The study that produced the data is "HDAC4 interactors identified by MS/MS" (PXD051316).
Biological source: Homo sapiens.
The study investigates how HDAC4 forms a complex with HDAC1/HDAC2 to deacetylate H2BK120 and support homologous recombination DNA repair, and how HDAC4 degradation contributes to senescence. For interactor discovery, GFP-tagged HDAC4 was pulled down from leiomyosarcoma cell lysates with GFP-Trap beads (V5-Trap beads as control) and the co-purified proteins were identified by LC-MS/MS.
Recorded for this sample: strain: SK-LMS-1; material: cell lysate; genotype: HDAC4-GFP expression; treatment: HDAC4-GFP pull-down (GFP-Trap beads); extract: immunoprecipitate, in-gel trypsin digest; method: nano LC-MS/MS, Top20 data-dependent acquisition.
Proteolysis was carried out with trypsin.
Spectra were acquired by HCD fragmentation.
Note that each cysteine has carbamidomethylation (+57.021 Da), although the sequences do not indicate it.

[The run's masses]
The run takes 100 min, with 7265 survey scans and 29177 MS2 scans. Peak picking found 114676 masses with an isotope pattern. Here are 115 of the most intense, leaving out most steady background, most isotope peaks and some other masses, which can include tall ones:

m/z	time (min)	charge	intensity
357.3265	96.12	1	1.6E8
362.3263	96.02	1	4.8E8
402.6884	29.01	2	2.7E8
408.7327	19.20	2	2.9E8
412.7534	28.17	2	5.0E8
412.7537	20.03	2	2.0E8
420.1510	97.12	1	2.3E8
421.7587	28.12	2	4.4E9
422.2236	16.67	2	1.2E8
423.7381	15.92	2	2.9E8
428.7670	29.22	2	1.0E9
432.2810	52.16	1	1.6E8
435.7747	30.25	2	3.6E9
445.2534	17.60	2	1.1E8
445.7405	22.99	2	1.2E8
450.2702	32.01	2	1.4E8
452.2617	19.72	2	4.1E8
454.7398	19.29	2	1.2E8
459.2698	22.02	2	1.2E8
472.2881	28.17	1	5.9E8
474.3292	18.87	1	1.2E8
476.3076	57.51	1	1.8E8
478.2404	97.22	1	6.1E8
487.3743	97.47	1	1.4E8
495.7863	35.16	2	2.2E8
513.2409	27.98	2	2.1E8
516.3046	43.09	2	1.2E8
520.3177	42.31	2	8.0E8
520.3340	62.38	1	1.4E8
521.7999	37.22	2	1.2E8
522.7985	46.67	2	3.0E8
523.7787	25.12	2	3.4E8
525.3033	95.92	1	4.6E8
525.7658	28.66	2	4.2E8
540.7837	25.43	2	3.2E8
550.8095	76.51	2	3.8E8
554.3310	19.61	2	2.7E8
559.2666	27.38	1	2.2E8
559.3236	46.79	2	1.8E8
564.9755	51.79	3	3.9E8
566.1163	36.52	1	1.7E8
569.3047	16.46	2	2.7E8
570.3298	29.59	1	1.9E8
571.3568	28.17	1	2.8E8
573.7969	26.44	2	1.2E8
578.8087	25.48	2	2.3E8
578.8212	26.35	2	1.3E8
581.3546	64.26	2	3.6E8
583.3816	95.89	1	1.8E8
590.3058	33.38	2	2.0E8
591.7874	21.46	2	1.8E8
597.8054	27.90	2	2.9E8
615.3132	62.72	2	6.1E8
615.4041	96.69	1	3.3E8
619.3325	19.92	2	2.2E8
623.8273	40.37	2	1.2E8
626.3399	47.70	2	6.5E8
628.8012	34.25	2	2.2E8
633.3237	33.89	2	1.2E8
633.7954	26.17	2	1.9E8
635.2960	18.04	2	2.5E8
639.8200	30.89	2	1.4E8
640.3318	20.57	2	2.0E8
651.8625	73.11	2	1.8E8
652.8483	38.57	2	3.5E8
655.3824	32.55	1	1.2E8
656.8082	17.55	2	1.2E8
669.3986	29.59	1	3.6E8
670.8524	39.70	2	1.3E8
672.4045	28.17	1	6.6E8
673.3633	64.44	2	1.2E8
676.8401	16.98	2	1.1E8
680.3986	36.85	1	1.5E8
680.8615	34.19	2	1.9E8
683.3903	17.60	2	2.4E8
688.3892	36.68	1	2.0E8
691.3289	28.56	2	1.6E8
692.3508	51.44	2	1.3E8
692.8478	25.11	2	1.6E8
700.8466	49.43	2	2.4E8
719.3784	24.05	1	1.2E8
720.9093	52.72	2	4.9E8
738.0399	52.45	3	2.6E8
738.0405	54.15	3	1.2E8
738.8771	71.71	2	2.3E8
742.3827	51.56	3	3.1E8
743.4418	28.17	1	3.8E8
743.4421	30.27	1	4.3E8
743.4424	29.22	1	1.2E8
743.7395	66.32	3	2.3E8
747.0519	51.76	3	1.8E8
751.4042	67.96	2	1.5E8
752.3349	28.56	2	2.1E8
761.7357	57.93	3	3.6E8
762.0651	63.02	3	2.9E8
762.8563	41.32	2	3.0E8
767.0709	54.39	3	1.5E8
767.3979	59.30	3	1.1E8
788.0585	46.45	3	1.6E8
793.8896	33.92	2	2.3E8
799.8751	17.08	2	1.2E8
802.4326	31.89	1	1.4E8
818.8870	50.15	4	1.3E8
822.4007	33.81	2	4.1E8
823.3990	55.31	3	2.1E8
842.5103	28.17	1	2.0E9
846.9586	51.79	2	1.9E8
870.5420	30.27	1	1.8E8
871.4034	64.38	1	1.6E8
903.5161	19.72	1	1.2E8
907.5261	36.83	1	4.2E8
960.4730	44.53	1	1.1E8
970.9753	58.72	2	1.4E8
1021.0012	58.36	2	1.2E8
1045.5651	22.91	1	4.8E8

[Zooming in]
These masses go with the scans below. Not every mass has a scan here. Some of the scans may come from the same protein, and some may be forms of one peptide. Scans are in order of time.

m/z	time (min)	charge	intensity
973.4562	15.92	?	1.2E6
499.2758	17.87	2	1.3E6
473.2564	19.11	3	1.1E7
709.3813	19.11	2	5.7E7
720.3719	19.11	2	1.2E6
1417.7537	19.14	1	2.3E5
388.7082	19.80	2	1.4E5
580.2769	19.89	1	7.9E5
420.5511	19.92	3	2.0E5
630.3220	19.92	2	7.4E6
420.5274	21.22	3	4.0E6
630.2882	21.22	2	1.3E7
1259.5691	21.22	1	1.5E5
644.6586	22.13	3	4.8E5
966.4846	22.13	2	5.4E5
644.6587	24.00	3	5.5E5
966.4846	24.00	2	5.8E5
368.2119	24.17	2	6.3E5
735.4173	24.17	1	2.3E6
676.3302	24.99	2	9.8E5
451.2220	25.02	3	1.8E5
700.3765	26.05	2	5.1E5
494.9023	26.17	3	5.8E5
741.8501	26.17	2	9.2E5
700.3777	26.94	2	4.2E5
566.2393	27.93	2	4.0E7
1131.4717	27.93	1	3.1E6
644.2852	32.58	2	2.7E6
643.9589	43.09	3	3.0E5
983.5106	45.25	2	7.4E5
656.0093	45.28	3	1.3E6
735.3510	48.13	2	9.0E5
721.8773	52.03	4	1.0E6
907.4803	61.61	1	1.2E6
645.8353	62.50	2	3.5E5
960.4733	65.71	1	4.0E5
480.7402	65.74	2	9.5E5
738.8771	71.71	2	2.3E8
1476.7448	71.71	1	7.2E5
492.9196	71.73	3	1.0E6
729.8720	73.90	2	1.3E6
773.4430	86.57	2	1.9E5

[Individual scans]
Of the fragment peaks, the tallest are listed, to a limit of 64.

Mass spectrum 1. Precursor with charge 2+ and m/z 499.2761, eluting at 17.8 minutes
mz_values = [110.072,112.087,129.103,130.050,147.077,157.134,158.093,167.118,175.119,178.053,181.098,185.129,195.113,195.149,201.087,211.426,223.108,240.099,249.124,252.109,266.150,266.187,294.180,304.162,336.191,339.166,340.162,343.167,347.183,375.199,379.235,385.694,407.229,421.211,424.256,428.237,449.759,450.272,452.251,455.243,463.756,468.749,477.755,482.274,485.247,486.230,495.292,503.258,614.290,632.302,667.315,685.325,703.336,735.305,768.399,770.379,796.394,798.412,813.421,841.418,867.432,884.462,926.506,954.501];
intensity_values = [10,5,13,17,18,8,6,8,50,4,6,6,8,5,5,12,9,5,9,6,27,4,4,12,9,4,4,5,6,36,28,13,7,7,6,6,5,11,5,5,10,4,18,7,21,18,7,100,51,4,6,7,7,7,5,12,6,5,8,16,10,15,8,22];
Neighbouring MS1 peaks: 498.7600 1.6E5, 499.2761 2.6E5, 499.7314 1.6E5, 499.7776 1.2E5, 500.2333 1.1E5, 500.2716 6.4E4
Top candidate: unassigned

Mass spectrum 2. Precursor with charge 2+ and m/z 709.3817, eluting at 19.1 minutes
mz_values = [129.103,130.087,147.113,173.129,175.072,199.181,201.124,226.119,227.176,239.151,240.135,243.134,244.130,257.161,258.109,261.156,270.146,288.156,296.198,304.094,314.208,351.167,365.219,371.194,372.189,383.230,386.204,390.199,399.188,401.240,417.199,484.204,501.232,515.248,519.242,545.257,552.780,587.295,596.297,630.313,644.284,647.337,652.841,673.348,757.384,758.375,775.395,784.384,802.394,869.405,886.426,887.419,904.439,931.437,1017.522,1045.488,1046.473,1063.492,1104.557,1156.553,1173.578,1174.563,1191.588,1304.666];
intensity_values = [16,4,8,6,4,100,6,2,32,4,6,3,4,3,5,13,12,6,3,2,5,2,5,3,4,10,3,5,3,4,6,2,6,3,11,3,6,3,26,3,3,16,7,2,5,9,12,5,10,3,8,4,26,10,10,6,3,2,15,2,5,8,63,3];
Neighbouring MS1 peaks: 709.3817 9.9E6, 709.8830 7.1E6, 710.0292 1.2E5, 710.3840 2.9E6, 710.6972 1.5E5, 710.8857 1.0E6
Top candidate: IISSIEQKEENK
Est. probability: 0.99
Source protein: 14-3-3 protein epsilon (YWHAE, P62258)
Fragment matches: 129.103 = y1-H2O; 130.087 = y1-NH3; 147.113 = y1; 173.129 = int IS-CO; 175.072 = int SS; 199.181 = a2; 201.124 = int IS; 227.176 = b2; 243.134 = int IE; 244.130 = y2-NH3; 257.161 = int QK; 258.109 = int EQ; 261.156 = y2; 270.146 = int ISS-H2O; 288.156 = int ISS; 296.198 = b3-H2O; 314.208 = b3; 371.194 = int IEQ; 372.189 = y3-H2O; 383.230 = b4-H2O; 386.204 = int EQK; 390.199 = y3; 401.240 = b4; 417.199 = int SSIE; 501.232 = y4-H2O; 515.248 = int EQKE; 519.242 = y4; 552.780 = y9++; 587.295 = y10-H2O++; 596.297 = y10++; 630.313 = y5-NH3; 647.337 = y5; 652.841 = y11++; 757.384 = y6-H2O; 758.375 = y6-NH3; 775.395 = y6; 886.426 = y7-H2O; 887.419 = y7-NH3; 904.439 = y7; 1017.522 = y8; 1104.557 = y9; 1173.578 = y10-H2O; 1174.563 = y10-NH3; 1191.588 = y10; 1304.666 = y11

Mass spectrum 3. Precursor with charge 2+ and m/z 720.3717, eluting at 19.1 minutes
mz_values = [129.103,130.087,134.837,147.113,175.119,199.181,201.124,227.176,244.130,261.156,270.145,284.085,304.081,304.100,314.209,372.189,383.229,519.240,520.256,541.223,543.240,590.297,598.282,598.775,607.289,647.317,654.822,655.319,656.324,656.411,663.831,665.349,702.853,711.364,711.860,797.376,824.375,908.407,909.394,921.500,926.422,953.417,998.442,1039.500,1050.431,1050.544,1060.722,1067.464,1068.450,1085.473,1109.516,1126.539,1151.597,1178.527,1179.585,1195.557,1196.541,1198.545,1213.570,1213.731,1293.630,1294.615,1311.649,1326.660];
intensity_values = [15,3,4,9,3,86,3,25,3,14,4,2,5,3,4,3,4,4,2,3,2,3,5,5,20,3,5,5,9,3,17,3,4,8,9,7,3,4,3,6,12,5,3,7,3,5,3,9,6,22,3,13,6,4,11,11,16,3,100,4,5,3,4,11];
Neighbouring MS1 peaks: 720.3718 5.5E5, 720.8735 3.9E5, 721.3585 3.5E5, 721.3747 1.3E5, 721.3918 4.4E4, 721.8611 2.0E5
Compared with scan 2, the neutral mass is about 21.98 Da heavier. The peaks in common include that scan's b2, b3, y1, y2 and y4. Moved by the same mass, divided by the ion's charge: that scan's y7 to 926.422, y8 to 1039.500, y9 to 1126.539, y10 to 1213.570, y10++ to 607.289.
Top candidate: IISSIEQKEENK with a sodium ion in place of a proton (+21.982 Da) (unlocalised)
Est. probability: 0.90
Source protein: 14-3-3 protein epsilon (YWHAE, P62258)
Fragment matches: 129.103 = y1-H2O; 130.087 = y1-NH3; 147.113 = y1; 199.181 = a2; 201.124 = int IS; 227.176 = b2; 244.130 = y2-NH3; 261.156 = y2; 314.209 = b3; 372.189 = y3-H2O; 383.229 = b4-H2O; 519.240 = y4; 520.256 = y8++; 590.297 = b10++; 598.282 = y10-H2O++; 598.775 = y10-NH3++; 607.289 = y10++; 647.317 = b11++; 654.822 = y11-H2O++; 655.319 = y11-NH3++; 663.831 = y11++; 665.349 = b6; 711.364 = parent-H2O++; 711.860 = parent-NH3++; 908.407 = y7-H2O; 909.394 = y7-NH3; 921.500 = b8; 926.422 = y7; 1039.500 = y8; 1050.544 = b9; 1109.516 = y9-NH3; 1126.539 = y9; 1151.597 = a10; 1179.585 = b10; 1195.557 = y10-H2O; 1196.541 = y10-NH3; 1213.570 = y10; 1293.630 = b11; 1326.660 = y11

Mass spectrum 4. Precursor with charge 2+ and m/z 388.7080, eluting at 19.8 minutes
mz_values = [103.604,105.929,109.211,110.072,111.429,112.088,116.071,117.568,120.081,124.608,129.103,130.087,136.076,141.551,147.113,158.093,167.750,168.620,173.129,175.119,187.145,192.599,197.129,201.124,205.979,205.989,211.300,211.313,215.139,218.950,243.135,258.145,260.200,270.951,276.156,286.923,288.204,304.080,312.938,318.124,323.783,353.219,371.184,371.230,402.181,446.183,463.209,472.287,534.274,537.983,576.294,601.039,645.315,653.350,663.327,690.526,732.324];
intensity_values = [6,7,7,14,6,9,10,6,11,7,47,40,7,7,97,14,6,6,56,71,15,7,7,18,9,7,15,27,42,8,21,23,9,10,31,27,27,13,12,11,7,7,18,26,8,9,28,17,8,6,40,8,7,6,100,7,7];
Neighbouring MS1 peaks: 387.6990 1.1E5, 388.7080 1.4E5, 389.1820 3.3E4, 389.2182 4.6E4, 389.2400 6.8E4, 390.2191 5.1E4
Top candidate: LSGLCAR
Est. probability: 0.80
Source protein: Putative uncharacterized protein DANCR (DANCR, P0C864) (or a close relative), if the peptide is right
Fragment matches: 112.088 = Imm-R-NH3; 158.093 = y1-NH3; 173.129 = a2; 175.119 = y1; 201.124 = b2; 258.145 = b3; 353.219 = b4-H2O; 371.230 = b4; 402.181 = int GLCA; 576.294 = y5; 645.315 = y6-H2O; 663.327 = y6

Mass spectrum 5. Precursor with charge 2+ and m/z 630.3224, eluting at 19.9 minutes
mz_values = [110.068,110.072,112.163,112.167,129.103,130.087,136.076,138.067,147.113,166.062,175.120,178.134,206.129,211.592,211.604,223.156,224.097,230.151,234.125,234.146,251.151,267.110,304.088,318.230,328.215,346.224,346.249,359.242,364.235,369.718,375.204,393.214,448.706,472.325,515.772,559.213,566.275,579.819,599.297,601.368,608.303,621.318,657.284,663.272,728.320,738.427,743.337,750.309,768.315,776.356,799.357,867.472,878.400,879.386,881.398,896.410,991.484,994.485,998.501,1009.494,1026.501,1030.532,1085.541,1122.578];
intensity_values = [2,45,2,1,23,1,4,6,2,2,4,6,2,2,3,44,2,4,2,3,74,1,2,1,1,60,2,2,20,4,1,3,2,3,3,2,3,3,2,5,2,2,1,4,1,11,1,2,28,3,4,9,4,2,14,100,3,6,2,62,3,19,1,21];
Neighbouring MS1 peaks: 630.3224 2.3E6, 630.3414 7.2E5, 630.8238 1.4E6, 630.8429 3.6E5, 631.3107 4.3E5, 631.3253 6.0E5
Top candidate: HLIPAANTGESK plus a sodium ion in place of a proton (+21.982 Da), site not determined
Est. probability: 0.90
Source protein: 14-3-3 protein epsilon (YWHAE, P62258)
Fragment matches: 110.072 = Imm-H; 129.103 = y1-H2O; 130.087 = y1-NH3; 147.113 = y1; 223.156 = a2; 234.146 = y2; 251.151 = b2; 346.224 = b3-H2O; 364.235 = b3; 448.706 = y9++; 621.318 = parent-H2O++; 657.284 = y6; 728.320 = y7; 799.357 = y8; 878.400 = y9-H2O; 879.386 = y9-NH3; 896.410 = y9; 991.484 = y10-H2O; 998.501 = a10; 1009.494 = y10; 1026.501 = b10; 1122.578 = y11

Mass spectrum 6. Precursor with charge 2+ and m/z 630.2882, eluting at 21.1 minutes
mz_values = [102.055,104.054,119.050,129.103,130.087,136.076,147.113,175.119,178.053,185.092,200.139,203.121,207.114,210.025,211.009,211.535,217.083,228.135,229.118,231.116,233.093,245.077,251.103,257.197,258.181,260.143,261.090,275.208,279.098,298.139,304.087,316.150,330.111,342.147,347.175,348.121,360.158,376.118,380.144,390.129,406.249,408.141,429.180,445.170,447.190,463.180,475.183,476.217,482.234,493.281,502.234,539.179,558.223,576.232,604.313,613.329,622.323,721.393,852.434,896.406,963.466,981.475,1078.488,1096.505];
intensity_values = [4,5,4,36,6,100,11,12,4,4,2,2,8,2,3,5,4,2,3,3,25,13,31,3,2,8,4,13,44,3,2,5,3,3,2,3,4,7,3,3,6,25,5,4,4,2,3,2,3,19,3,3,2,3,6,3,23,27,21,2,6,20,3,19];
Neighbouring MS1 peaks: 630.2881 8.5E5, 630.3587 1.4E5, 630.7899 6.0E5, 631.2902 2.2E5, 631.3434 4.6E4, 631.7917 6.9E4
Top candidate: YDEMVESMKK
Est. probability: 0.99
Source protein: 14-3-3 protein epsilon (YWHAE, P62258)
Fragment matches: 102.055 = Imm-E; 104.054 = Imm-M; 129.103 = y1-H2O; 130.087 = y1-NH3; 136.076 = Imm-Y; 147.113 = y1; 203.121 = int MV-CO; 217.083 = int ES; 229.118 = int VE; 231.116 = int MV; 245.077 = int DE; 251.103 = a2; 257.197 = y2-H2O; 258.181 = y2-NH3; 260.143 = int MK; 261.090 = b2-H2O; 275.208 = y2; 279.098 = b2; 298.139 = int VES-H2O; 316.150 = int VES; 330.111 = int ESM-H2O; 342.147 = int EMV-H2O; 347.175 = int SMK; 348.121 = int ESM; 360.158 = int EMV; 376.118 = int DEM; 380.144 = a3; 390.129 = b3-H2O; 406.249 = y3; 408.141 = b3; 447.190 = int MVES; 475.183 = int DEMV; 476.217 = int ESMK; 482.234 = y8-H2O++; 493.281 = y4; 539.179 = b4; 604.313 = y5-H2O; 622.323 = y5; 721.393 = y6; 852.434 = y7; 963.466 = y8-H2O; 981.475 = y8; 1078.488 = y9-H2O; 1096.505 = y9

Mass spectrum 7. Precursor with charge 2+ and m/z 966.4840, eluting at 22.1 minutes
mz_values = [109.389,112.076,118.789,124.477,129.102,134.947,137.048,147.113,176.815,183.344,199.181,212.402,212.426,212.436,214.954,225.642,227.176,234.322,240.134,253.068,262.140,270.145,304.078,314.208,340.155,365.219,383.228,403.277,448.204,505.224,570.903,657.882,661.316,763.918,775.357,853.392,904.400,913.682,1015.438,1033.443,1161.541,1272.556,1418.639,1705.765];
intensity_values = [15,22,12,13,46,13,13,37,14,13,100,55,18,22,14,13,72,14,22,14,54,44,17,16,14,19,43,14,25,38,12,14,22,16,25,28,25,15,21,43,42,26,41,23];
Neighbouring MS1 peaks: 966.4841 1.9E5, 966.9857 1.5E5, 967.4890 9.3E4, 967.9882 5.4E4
Compared with scan 2, the neutral mass is about 514.20 Da heavier. Shared peaks include scan 2's b2, b3 and y1. Shifted by that mass: scan 2's y2 to 775.357 (y7 here), y3 to 904.400 (y8 here), y4 to 1033.443 (y9 here), y5 to 1161.541 (y10 here), y7 to 1418.639 (y12 here).
Top candidate: IISSIEQKEENK(fo)GGEDK
Est. probability: 0.90
Source protein: 14-3-3 protein epsilon (YWHAE, P62258)
Fragment matches: 129.102 = y1-H2O; 147.113 = y1; 199.181 = a2; 227.176 = b2; 262.140 = y2; 314.208 = b3; 383.228 = b4-H2O; 448.204 = y4; 505.224 = y5; 661.316 = y6; 775.357 = y7; 853.392 = y15++; 904.400 = y8; 1015.438 = y9-H2O; 1033.443 = y9; 1161.541 = y10; 1418.639 = y12

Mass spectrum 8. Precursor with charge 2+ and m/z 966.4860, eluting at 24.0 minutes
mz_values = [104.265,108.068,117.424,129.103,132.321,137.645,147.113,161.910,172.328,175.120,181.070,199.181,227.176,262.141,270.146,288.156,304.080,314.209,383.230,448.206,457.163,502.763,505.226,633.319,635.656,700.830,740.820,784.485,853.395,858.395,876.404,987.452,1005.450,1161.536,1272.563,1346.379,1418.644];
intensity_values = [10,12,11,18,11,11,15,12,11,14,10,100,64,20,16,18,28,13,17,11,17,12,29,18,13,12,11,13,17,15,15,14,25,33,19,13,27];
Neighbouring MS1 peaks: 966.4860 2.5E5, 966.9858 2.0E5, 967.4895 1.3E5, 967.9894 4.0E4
The same precursor as scan 7, but 2 min later. A modification may sit on another residue here, which would move the fragments between the two sites. Shared peaks include that scan's b3, y1, y2, y4, y5, y10, y12 and y15++.
Top candidate: IISSIEQK(fo)EENKGGEDK
Est. probability: 0.90
Source protein: 14-3-3 protein epsilon (YWHAE, P62258)
Fragment matches: 129.103 = y1-H2O; 147.113 = y1; 199.181 = a2; 227.176 = b2; 262.141 = y2; 270.146 = int ISS-H2O; 288.156 = int ISS; 314.209 = b3; 383.230 = b4-H2O; 448.206 = y4; 505.226 = y5; 633.319 = y6; 700.830 = y12-H2O++; 853.395 = y15++; 858.395 = y8-H2O; 876.404 = y8; 987.452 = y9-H2O; 1005.450 = y9; 1161.536 = y10; 1272.563 = y11-NH3; 1418.644 = y12

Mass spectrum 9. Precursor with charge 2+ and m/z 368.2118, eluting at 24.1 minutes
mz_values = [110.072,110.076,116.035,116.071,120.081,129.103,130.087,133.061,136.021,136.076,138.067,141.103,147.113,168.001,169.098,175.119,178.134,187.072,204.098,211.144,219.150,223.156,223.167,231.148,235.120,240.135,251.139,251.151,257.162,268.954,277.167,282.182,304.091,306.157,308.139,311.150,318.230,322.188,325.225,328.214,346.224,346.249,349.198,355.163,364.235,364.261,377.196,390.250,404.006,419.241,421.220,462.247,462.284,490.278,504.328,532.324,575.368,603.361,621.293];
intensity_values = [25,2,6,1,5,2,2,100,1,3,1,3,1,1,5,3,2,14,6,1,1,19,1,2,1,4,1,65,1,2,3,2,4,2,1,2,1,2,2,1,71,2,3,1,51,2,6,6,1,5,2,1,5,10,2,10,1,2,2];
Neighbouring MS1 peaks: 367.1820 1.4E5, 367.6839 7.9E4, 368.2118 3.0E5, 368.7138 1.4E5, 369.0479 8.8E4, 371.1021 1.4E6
Compared with scan 5, this peptide measures about 524.22 Da lighter. The peaks in common include that scan's b2 and b3. Shifted by that mass: that scan's y6 to 133.061 (y1 here), y7 to 204.098 (y2 here).
Top candidate: HLIPAAN
Est. probability: 0.90
Source protein: 14-3-3 protein epsilon (YWHAE, P62258)
Fragment matches: 110.072 = Imm-H; 116.035 = y1-NH3; 133.061 = y1; 141.103 = int PA-CO; 169.098 = int PA; 187.072 = y2-NH3; 204.098 = y2; 211.144 = int IP; 223.156 = a2; 231.148 = b4++; 240.135 = int PAA; 251.151 = b2; 282.182 = int IPA; 346.224 = b3-H2O; 355.163 = y4-NH3; 364.235 = b3; 504.328 = a5; 532.324 = b5; 575.368 = a6; 603.361 = b6

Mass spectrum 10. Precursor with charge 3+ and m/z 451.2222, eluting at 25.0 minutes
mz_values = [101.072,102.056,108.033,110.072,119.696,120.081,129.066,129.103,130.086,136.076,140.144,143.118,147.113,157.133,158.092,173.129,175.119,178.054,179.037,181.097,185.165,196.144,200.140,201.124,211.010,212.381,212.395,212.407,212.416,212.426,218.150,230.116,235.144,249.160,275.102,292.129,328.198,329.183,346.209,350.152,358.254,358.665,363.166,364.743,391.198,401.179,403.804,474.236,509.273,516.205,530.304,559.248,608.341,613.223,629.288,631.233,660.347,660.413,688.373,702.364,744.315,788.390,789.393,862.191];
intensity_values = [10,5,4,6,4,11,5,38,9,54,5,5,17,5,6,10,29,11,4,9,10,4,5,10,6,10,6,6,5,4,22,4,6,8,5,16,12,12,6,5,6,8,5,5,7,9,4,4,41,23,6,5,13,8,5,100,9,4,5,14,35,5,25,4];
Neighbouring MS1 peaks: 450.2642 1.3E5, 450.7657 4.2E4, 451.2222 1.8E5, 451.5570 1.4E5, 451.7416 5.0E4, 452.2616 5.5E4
Top candidate: DDREDLVYQAK
Est. probability: 0.99
Source protein: 14-3-3 protein epsilon (YWHAE, P62258)
Fragment matches: 101.072 = Imm-Q; 102.056 = Imm-E; 129.103 = y1-H2O; 130.086 = y1-NH3; 136.076 = Imm-Y; 147.113 = y1; 200.140 = y2-H2O; 201.124 = y2-NH3; 218.150 = y2; 292.129 = int YQ; 328.198 = y3-H2O; 329.183 = y3-NH3; 346.209 = y3; 363.166 = int YQA; 391.198 = int VYQ; 401.179 = int DRE; 509.273 = y4; 516.205 = b4; 559.248 = b9-NH3++; 608.341 = y5; 613.223 = b5-H2O; 631.233 = b5; 744.315 = b6

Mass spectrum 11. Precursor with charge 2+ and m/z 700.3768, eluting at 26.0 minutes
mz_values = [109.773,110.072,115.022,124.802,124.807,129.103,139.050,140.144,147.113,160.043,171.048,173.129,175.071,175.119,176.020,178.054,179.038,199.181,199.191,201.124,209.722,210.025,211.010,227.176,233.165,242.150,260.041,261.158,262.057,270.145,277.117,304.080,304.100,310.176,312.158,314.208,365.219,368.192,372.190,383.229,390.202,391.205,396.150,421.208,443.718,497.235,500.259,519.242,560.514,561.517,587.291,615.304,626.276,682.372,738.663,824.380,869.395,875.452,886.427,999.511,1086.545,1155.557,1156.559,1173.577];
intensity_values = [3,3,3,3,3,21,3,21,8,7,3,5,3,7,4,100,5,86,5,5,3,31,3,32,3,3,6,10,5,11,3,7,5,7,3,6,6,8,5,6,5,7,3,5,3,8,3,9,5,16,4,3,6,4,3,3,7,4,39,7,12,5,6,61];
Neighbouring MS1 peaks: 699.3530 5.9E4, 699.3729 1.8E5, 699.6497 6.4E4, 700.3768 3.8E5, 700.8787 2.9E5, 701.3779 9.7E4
Compared with scan 2, the neutral mass is about 18.01 Da lighter. The peaks in common include that scan's b2, b3, y1, y2, y3 and y4. Shifted by that mass, divided by the ion's charge: that scan's y7 to 886.427, y8 to 999.511, y9 to 1086.545, y10 to 1173.577, y10++ to 587.291.
Top candidate: IISSIE(-h2o)QKEENK
Est. probability: 0.80
Source protein: 14-3-3 protein epsilon (YWHAE, P62258), if the peptide is right
Fragment matches: 129.103 = y1-H2O; 147.113 = y1; 173.129 = int IS-CO; 175.071 = int SS; 199.181 = a2; 201.124 = int IS; 227.176 = b2; 261.158 = y2; 312.158 = int SIE(-h2o); 314.208 = b3; 368.192 = int E(-h2o)QK; 372.190 = y3-H2O; 383.229 = b4-H2O; 390.202 = y3; 443.718 = y7++; 497.235 = int E(-h2o)QKE; 500.259 = y8++; 519.242 = y4; 587.291 = y10++; 869.395 = y7-NH3; 886.427 = y7; 999.511 = y8; 1086.545 = y9; 1155.557 = y10-H2O; 1156.559 = y10-NH3; 1173.577 = y10

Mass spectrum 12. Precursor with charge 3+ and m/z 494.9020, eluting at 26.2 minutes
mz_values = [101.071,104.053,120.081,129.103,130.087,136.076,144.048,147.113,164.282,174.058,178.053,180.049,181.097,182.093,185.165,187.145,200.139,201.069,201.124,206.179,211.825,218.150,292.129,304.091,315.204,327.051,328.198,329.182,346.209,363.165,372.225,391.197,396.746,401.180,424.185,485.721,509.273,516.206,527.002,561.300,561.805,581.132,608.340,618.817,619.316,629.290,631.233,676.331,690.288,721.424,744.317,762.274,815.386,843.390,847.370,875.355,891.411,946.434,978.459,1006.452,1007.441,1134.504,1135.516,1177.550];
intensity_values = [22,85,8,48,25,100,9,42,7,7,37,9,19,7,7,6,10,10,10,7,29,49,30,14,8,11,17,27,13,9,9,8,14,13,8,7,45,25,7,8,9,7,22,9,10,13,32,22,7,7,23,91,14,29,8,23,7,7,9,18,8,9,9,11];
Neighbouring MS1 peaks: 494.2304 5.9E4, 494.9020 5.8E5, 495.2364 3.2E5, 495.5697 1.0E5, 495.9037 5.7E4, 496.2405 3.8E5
Compared with scan 10, this peptide measures about 131.04 Da heavier. Shared peaks include that scan's y1, y2, y3, y4 and y5. Moved by the same mass: that scan's b5 to 762.274 (b6 here), b6 to 875.355 (b7 here).
Top candidate: MDDREDLVYQAK
Est. probability: 0.99
Source protein: 14-3-3 protein epsilon (YWHAE, P62258)
Fragment matches: 101.071 = Imm-Q; 104.053 = Imm-M; 129.103 = y1-H2O; 130.087 = y1-NH3; 136.076 = Imm-Y; 147.113 = y1; 200.139 = y2-H2O; 201.124 = y2-NH3; 218.150 = y2; 292.129 = int YQ; 328.198 = y3-H2O; 329.182 = y3-NH3; 346.209 = y3; 363.165 = int YQA; 391.197 = int VYQ; 401.180 = int DRE; 509.273 = y4; 516.206 = int DDRE; 561.300 = y9++; 561.805 = y9++ iso1; 608.340 = y5; 618.817 = y10++; 619.316 = y10++ iso1; 676.331 = y11++; 721.424 = y6; 762.274 = b6; 875.355 = b7

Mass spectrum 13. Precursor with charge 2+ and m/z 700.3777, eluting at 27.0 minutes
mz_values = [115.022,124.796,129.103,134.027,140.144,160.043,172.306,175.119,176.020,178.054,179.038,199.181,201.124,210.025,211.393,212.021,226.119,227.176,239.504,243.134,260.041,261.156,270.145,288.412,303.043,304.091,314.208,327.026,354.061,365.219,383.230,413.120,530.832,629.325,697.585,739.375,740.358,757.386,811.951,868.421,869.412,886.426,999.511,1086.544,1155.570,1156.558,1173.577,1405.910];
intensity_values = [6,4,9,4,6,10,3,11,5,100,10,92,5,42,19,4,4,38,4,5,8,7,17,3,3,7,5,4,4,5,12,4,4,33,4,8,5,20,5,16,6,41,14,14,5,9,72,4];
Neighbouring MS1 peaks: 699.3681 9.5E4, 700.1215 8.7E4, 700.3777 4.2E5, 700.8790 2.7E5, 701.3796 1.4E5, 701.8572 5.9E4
Top candidate: IISSIEQKE(-h2o)ENK
Est. probability: 0.35
Also possible: IISSIEQKEE(-h2o)NK, probability 0.35
Positional isomers that this scan does not fully resolve.
Source protein: 14-3-3 protein epsilon (YWHAE, P62258), if the peptide is right
Fragment matches (top candidate): 129.103 = y1-H2O; 199.181 = a2; 201.124 = int IS; 227.176 = b2; 243.134 = int IE; 261.156 = y2; 314.208 = b3; 383.230 = b4-H2O; 629.325 = y5; 739.375 = y6-H2O; 740.358 = y6-NH3; 757.386 = y6; 868.421 = y7-H2O; 886.426 = y7; 999.511 = y8; 1086.544 = y9; 1155.570 = y10-H2O; 1156.558 = y10-NH3; 1173.577 = y10

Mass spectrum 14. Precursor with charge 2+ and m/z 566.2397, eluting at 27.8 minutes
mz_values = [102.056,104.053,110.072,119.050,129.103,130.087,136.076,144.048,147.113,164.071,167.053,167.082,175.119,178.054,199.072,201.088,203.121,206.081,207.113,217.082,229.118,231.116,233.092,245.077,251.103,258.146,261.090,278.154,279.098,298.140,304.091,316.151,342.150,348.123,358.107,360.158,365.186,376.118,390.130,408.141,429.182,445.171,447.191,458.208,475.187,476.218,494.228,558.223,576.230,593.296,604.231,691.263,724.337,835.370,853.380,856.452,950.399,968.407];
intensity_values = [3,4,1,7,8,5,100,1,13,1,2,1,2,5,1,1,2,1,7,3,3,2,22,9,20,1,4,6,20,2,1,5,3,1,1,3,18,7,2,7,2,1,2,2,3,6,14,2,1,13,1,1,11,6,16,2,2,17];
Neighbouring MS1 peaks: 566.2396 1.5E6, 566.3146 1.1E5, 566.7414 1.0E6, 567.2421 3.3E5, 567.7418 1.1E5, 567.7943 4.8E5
Relative to scan 6, the neutral mass is about 128.10 Da lighter. Shared peaks include scan 6's b2, b3 and y1. Shifted by that mass: scan 6's y3 to 278.154 (y2 here), y4 to 365.186 (y3 here), y5 to 494.228 (y4 here), y6 to 593.296 (y5 here), y7 to 724.337 (y6 here).
Top candidate: YDEMVESMK
Est. probability: 0.99
Source protein: 14-3-3 protein epsilon (YWHAE, P62258)
Fragment matches: 102.056 = Imm-E; 104.053 = Imm-M; 129.103 = y1-H2O; 130.087 = y1-NH3; 136.076 = Imm-Y; 147.113 = y1; 199.072 = int ES-H2O; 203.121 = int MV-CO; 217.082 = int ES; 229.118 = int VE; 231.116 = int MV; 245.077 = int DE; 251.103 = a2; 261.090 = b2-H2O; 278.154 = y2; 279.098 = b2; 298.140 = int VES-H2O; 316.151 = int VES; 342.150 = int EMV-H2O; 348.123 = int ESM; 358.107 = int DEM-H2O; 360.158 = int EMV; 365.186 = y3; 376.118 = int DEM; 390.130 = b3-H2O; 408.141 = b3; 447.191 = int MVES; 475.187 = int DEMV; 476.218 = y4-H2O; 494.228 = y4; 593.296 = y5; 724.337 = y6; 835.370 = y7-H2O; 853.380 = y7; 950.399 = y8-H2O; 968.407 = y8

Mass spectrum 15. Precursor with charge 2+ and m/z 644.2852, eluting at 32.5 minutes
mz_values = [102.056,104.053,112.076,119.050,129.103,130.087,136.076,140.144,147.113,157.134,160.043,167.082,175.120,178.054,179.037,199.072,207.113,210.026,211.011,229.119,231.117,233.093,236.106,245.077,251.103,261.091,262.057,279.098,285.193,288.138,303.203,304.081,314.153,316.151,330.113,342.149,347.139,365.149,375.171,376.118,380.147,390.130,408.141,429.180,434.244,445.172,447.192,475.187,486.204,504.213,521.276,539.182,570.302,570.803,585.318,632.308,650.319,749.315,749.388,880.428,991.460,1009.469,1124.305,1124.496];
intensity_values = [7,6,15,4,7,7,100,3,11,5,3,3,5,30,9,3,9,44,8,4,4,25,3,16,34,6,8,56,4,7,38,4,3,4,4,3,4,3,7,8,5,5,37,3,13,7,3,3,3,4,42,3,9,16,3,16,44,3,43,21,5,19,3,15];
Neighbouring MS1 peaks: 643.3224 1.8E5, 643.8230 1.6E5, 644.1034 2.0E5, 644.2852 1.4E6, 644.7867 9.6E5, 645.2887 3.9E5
Relative to scan 6, the neutral mass is about 27.99 Da heavier. Recurring here: scan 6's b2, b3, b4 and y1. Moved by the same mass: that scan's y2 to 303.203, y3 to 434.244, y4 to 521.276, y5 to 650.319, y6 to 749.388.
Top candidate: YDEMVESMK(fo)K
Est. probability: 0.90
Source protein: 14-3-3 protein epsilon (YWHAE, P62258)
Fragment matches: 102.056 = Imm-E; 104.053 = Imm-M; 129.103 = y1-H2O; 130.087 = y1-NH3; 136.076 = Imm-Y; 147.113 = y1; 229.119 = int VE; 231.117 = int MV; 245.077 = int DE; 251.103 = a2; 261.091 = b2-H2O; 279.098 = b2; 285.193 = y2-H2O; 288.138 = int MK(fo); 303.203 = y2; 316.151 = int VES; 375.171 = int SMK(fo); 376.118 = int DEM; 380.147 = a3; 390.130 = b3-H2O; 408.141 = b3; 434.244 = y3; 447.192 = int MVES; 475.187 = int DEMV; 504.213 = int ESMK(fo); 521.276 = y4; 539.182 = b4; 632.308 = y5-H2O; 650.319 = y5; 749.388 = y6; 880.428 = y7; 991.460 = y8-H2O; 1009.469 = y8; 1124.496 = y9

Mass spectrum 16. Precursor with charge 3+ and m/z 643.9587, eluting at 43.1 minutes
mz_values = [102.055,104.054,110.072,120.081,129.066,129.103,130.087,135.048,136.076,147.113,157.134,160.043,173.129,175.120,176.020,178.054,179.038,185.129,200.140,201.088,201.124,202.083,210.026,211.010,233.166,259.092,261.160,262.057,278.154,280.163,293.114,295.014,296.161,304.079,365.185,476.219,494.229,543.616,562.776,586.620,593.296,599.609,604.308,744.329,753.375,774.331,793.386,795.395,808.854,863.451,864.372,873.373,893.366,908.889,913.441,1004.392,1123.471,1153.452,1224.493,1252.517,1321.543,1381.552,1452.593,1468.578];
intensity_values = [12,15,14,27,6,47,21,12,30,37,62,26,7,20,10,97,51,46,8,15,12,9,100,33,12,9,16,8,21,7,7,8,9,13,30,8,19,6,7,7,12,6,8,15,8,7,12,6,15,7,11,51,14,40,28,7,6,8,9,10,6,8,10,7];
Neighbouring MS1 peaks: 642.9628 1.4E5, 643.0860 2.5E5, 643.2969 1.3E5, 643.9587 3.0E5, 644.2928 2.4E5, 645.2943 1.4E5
Relative to scan 14, this peptide measures about 798.39 Da heavier. Shared peaks include that scan's y1, y2, y3, y4 and y5.
Top candidate: LAEQ(deam)AERYDEMVESMK
Est. probability: 0.99
Source protein: 14-3-3 protein epsilon (YWHAE, P62258)
Fragment matches: 102.055 = Imm-E; 104.054 = Imm-M; 129.103 = y1-H2O; 130.087 = y1-NH3; 136.076 = Imm-Y; 147.113 = y1; 157.134 = a2; 185.129 = b2; 278.154 = y2; 296.161 = b3-H2O; 365.185 = y3; 476.219 = y4-H2O; 494.229 = y4; 593.296 = y5; 744.329 = y12++; 808.854 = y13++; 864.372 = y14-H2O++; 873.373 = y14++; 908.889 = y15++

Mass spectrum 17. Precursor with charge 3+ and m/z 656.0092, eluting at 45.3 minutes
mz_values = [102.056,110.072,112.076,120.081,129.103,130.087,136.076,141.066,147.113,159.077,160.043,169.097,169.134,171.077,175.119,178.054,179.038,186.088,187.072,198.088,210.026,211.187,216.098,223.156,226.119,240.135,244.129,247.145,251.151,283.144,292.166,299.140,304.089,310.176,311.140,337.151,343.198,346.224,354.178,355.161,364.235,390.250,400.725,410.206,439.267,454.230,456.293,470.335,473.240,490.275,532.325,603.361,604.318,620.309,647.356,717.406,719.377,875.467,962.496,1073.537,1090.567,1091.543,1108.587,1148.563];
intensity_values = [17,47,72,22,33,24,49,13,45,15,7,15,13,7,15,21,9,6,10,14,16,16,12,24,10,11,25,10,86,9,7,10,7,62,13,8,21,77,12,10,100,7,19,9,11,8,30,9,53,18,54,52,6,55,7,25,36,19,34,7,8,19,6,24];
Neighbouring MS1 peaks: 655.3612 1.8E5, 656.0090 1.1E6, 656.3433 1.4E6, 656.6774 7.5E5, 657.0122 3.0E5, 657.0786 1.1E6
Compared with scan 9, this peptide measures about 1230.60 Da heavier. The peaks in common include scan 9's b2, b3, b5 and b6.
Top candidate: HLIPAANTGESK(fo)VFYYK
Est. probability: 0.90
Source protein: 14-3-3 protein epsilon (YWHAE, P62258)
Fragment matches: 102.056 = Imm-E; 110.072 = Imm-H; 120.081 = Imm-F; 129.103 = y1-H2O; 130.087 = y1-NH3; 136.076 = Imm-Y; 141.066 = int TG-H2O; 147.113 = y1; 159.077 = int TG; 169.097 = int PA; 186.088 = int AN; 187.072 = int GE; 198.088 = int NT-H2O; 216.098 = int NT; 223.156 = a2; 226.119 = int SK(fo)-H2O; 240.135 = int PAA; 244.129 = int SK(fo); 247.145 = int VF; 251.151 = b2; 283.144 = int FY-CO; 292.166 = y2-H2O; 310.176 = y2; 311.140 = int FY; 343.198 = int SK(fo)V; 346.224 = b3-H2O; 354.178 = int PAAN; 364.235 = b3; 400.725 = b8-H2O++; 410.206 = int VFY; 473.240 = y3; 532.325 = b5; 603.361 = b6; 620.309 = y4; 717.406 = b7; 719.377 = y5; 875.467 = b9; 962.496 = y7; 1073.537 = b11-H2O; 1091.543 = b11; 1148.563 = y9

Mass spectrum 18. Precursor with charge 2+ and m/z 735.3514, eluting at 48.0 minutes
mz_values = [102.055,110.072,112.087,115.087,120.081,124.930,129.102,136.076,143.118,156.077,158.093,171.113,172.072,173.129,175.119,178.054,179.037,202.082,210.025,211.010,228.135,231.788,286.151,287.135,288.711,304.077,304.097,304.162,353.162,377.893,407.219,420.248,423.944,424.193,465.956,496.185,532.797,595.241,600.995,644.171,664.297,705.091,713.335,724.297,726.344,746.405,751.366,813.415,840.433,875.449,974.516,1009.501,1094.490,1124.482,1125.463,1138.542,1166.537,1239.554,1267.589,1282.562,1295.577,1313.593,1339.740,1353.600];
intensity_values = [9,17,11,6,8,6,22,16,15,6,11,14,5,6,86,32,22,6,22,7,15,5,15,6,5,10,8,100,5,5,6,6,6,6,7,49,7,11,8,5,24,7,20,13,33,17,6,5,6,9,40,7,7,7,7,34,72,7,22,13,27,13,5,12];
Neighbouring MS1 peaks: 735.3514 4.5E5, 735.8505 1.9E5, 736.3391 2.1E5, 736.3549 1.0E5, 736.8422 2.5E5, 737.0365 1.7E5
Top candidate: VAGMDVELTVEER plus a sodium ion in place of a proton (+21.982 Da), site not determined
Est. probability: 0.90
Source protein: 14-3-3 protein epsilon (YWHAE, P62258)
Fragment matches: 102.055 = Imm-E; 112.087 = Imm-R-NH3; 143.118 = a2; 158.093 = y1-NH3; 171.113 = b2; 175.119 = y1; 228.135 = b3; 286.151 = y2-H2O; 287.135 = y2-NH3; 304.162 = y2; 496.185 = b5; 724.297 = b7; 726.344 = parent-H2O++; 746.405 = y6; 875.449 = y7; 974.516 = y8; 1094.490 = y9-NH3; 1138.542 = a11; 1166.537 = b11; 1267.589 = a12; 1282.562 = y11-NH3; 1295.577 = b12; 1353.600 = y12-NH3

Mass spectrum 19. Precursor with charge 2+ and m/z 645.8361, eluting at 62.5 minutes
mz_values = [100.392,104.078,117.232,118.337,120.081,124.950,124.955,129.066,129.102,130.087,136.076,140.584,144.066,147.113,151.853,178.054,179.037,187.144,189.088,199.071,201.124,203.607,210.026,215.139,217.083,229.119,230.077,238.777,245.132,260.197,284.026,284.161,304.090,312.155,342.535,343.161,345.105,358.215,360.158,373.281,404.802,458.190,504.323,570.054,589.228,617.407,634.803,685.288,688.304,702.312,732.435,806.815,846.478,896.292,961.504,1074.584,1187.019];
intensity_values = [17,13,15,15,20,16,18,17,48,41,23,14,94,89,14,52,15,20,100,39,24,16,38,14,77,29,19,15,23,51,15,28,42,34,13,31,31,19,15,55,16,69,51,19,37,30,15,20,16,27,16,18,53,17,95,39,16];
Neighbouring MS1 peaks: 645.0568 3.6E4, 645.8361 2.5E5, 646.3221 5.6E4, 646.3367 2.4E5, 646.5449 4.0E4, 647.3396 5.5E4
Top candidate: DTLDNDIMLIK
Est. probability: 0.99
Source protein: Trypsin-3 (PRSS3, P35030)
Fragment matches: 129.102 = y1-H2O; 130.087 = y1-NH3; 147.113 = y1; 187.144 = int TL-CO; 189.088 = a2; 199.071 = b2-H2O; 201.124 = int LD-CO; 215.139 = int TL; 217.083 = b2; 229.119 = int LD; 230.077 = int DN; 245.132 = int IM; 260.197 = y2; 312.155 = b3-H2O; 343.161 = int LDN; 345.105 = int DND; 358.215 = int IML; 360.158 = int DIM; 373.281 = y3; 458.190 = int LDND; 504.323 = y4; 617.407 = y5; 732.435 = y6; 846.478 = y7; 961.504 = y8; 1074.584 = y9

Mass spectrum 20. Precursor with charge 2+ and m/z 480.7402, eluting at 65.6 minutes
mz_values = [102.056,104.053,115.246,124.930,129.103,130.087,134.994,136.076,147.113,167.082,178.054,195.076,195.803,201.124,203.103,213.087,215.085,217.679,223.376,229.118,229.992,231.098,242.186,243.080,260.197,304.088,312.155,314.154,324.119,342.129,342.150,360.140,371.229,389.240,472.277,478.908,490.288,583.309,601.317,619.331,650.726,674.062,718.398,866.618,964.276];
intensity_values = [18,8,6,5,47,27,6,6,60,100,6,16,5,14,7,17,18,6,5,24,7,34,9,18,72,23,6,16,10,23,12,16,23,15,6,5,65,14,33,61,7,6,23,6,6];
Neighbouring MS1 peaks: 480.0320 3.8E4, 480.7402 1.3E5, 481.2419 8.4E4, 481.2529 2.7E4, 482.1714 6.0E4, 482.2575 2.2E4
Top candidate: (pyro)-QMVETELK
Est. probability: 0.99
Source protein: 14-3-3 protein epsilon (YWHAE, P62258)
Fragment matches: 102.056 = Imm-E; 104.053 = Imm-M; 129.103 = y1-H2O; 130.087 = y1-NH3; 147.113 = y1; 201.124 = int VE-CO; 203.103 = int ET-CO; 213.087 = int ET-H2O; 215.085 = a2; 229.118 = int VE; 231.098 = int ET; 242.186 = y2-H2O; 243.080 = b2; 260.197 = y2; 314.154 = a3; 342.129 = int ETE-H2O; 342.150 = b3; 360.140 = int ETE; 371.229 = y3-H2O; 389.240 = y3; 472.277 = y4-H2O; 490.288 = y4; 601.317 = y5-H2O; 619.331 = y5; 718.398 = y6

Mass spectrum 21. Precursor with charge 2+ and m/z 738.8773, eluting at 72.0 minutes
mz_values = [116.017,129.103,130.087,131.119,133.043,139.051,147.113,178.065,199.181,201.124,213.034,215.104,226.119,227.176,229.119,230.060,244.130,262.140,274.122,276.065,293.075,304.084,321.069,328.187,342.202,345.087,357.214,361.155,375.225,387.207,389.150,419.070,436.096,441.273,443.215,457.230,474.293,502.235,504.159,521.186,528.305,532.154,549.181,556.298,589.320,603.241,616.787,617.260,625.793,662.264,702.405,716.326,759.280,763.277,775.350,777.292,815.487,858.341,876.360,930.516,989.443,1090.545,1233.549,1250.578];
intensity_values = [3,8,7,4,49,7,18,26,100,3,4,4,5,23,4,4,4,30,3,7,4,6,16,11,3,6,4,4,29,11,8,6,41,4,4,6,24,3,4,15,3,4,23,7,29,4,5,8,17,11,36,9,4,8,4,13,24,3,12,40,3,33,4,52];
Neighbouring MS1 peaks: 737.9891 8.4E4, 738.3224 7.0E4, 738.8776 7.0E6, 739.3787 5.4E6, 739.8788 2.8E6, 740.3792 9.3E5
Top candidate: LICCDILDVLDK
Est. probability: 0.99
Source protein: 14-3-3 protein epsilon (YWHAE, P62258)
Fragment matches: 129.103 = y1-H2O; 130.087 = y1-NH3; 133.043 = Imm-C(cam); 147.113 = y1; 199.181 = a2; 201.124 = int DI-CO; 215.104 = int DV; 227.176 = b2; 229.119 = int DI; 244.130 = y2-H2O; 262.140 = y2; 274.122 = int IC; 276.065 = int CD; 293.075 = int CC-CO; 321.069 = int CC; 328.187 = int LDV; 342.202 = int DIL; 357.214 = y3-H2O; 375.225 = y3; 387.207 = b3; 389.150 = int CDI; 436.096 = int CCD; 441.273 = int ILDV; 443.215 = int DVLD; 457.230 = int DILD; 474.293 = y4; 502.235 = int CDIL; 549.181 = int ICCD; 589.320 = y5; 616.787 = y10-H2O++; 625.793 = y10++; 662.264 = b5; 702.405 = y6; 775.350 = b6; 815.487 = y7; 930.516 = y8; 1090.545 = y9; 1233.549 = y10-NH3; 1250.578 = y10

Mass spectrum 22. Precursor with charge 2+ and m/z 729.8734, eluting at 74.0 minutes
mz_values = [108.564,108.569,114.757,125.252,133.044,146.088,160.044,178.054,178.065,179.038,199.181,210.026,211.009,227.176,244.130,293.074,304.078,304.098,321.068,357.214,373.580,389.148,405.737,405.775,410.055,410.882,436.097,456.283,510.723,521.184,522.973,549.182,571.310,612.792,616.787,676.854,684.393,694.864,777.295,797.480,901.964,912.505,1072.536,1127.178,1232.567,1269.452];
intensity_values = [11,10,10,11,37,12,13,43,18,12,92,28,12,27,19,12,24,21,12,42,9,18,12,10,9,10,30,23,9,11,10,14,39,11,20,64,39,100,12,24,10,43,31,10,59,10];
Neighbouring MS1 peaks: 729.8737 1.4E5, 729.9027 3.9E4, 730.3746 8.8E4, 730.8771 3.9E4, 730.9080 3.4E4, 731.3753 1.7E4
Compared with scan 21, this peptide measures about 18.01 Da lighter. Shared peaks include that scan's b2. Shifted by that mass: scan 21's y2 to 244.130, y3 to 357.214, y4 to 456.283, y5 to 571.310, y6 to 684.393.
Top candidate: LICCDILDVLD(-h2o)K
Est. probability: 0.90
Source protein: 14-3-3 protein epsilon (YWHAE, P62258)
Fragment matches: 133.044 = Imm-C(cam); 199.181 = a2; 227.176 = b2; 244.130 = y2; 293.074 = int CC-CO; 321.068 = int CC; 357.214 = y3; 389.148 = int CDI; 436.097 = int CCD; 456.283 = y4; 549.182 = int ICCD; 571.310 = y5; 616.787 = y10++; 684.393 = y6; 797.480 = y7; 912.505 = y8; 1072.536 = y9; 1232.567 = y10

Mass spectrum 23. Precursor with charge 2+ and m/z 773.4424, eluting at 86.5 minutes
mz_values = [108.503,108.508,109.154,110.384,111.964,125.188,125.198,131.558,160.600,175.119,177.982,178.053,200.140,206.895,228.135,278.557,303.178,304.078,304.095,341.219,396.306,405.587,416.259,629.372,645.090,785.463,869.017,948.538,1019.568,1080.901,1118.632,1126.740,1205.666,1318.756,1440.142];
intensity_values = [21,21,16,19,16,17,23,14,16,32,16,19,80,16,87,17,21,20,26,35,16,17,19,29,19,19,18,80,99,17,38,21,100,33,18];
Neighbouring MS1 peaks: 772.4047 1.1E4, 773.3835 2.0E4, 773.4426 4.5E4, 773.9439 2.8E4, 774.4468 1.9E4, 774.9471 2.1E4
Top candidate: NLLSVAYK(fo)NVIGAR
Est. probability: 0.90
Source protein: 14-3-3 protein epsilon (YWHAE, P62258)
Fragment matches: 175.119 = y1; 200.140 = a2; 228.135 = b2; 303.178 = y3; 341.219 = b3; 416.259 = y4; 629.372 = y6; 785.463 = y7; 1019.568 = y9; 1118.632 = y10; 1205.666 = y11; 1318.756 = y12

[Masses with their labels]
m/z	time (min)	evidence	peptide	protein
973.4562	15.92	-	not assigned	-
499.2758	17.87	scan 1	not assigned	-
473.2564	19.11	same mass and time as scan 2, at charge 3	IISSIEQKEENK	YWHAE
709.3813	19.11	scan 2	IISSIEQKEENK	YWHAE
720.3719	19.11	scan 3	IISSIEQKEENK plus a sodium ion in place of a proton (+21.982 Da), site not determined	YWHAE
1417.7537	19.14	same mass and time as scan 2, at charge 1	IISSIEQKEENK	YWHAE
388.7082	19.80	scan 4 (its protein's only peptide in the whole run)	LSGLCAR (uncertain)	DANCR (or a close relative), if the peptide is right (rests on one peptide)
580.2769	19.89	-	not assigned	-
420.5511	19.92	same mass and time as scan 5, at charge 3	HLIPAANTGESK plus a sodium ion in place of a proton (+21.982 Da), site not determined	YWHAE
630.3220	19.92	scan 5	HLIPAANTGESK with a sodium ion in place of a proton (+21.982 Da) (unlocalised)	YWHAE
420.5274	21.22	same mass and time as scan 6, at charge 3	YDEMVESMKK	YWHAE
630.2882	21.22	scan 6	YDEMVESMKK	YWHAE
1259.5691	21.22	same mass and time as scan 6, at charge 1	YDEMVESMKK	YWHAE
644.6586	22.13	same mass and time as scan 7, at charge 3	IISSIEQKEENK(fo)GGEDK	YWHAE
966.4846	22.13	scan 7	IISSIEQKEENK(fo)GGEDK	YWHAE
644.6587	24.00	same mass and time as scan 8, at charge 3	IISSIEQK(fo)EENKGGEDK	YWHAE
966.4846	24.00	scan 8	IISSIEQK(fo)EENKGGEDK	YWHAE
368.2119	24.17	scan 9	HLIPAAN	YWHAE
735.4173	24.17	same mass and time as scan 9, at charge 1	HLIPAAN	YWHAE
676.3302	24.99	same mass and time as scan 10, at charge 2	DDREDLVYQAK	YWHAE
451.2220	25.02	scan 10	DDREDLVYQAK	YWHAE
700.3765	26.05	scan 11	IISSIE(-h2o)QKEENK (uncertain)	YWHAE, if the peptide is right
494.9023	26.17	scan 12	MDDREDLVYQAK	YWHAE
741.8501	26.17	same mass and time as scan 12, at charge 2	MDDREDLVYQAK	YWHAE
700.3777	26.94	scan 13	IISSIEQKE(-h2o)ENK (only a guess)	YWHAE, if the peptide is right
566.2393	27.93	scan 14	YDEMVESMK	YWHAE
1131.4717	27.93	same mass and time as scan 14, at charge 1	YDEMVESMK	YWHAE
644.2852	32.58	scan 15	YDEMVESMK(fo)K	YWHAE
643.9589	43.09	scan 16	LAEQ(deam)AERYDEMVESMK	YWHAE
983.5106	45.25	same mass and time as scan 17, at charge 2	HLIPAANTGESK(fo)VFYYK	YWHAE
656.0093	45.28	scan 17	HLIPAANTGESK(fo)VFYYK	YWHAE
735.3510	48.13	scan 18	VAGMDVELTVEER with a sodium ion in place of a proton (+21.982 Da) (unlocalised)	YWHAE
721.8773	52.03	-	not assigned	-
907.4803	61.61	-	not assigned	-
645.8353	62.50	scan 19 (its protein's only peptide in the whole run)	DTLDNDIMLIK	PRSS3 (rests on one peptide)
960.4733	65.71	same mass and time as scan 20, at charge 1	(pyro)-QMVETELK	YWHAE
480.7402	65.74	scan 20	(pyro)-QMVETELK	YWHAE
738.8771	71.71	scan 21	LICCDILDVLDK	YWHAE
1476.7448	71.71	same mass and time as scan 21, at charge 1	LICCDILDVLDK	YWHAE
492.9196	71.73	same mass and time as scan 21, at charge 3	LICCDILDVLDK	YWHAE
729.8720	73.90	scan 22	LICCDILDVLD(-h2o)K	YWHAE
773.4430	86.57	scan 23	NLLSVAYK(fo)NVIGAR	YWHAE

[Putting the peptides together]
- Scans 2, 3, 5, 6, 7, 8, 9, 10, 12, 14, 15, 16, 17, 18, 20, 21, 22 and 23: 14 peptides of 14-3-3 protein epsilon (YWHAE, P62258). These scans cover residues 1-56, 62-78 and 87-123 of its 255 residues. Scans 11 and 13 may belong here too.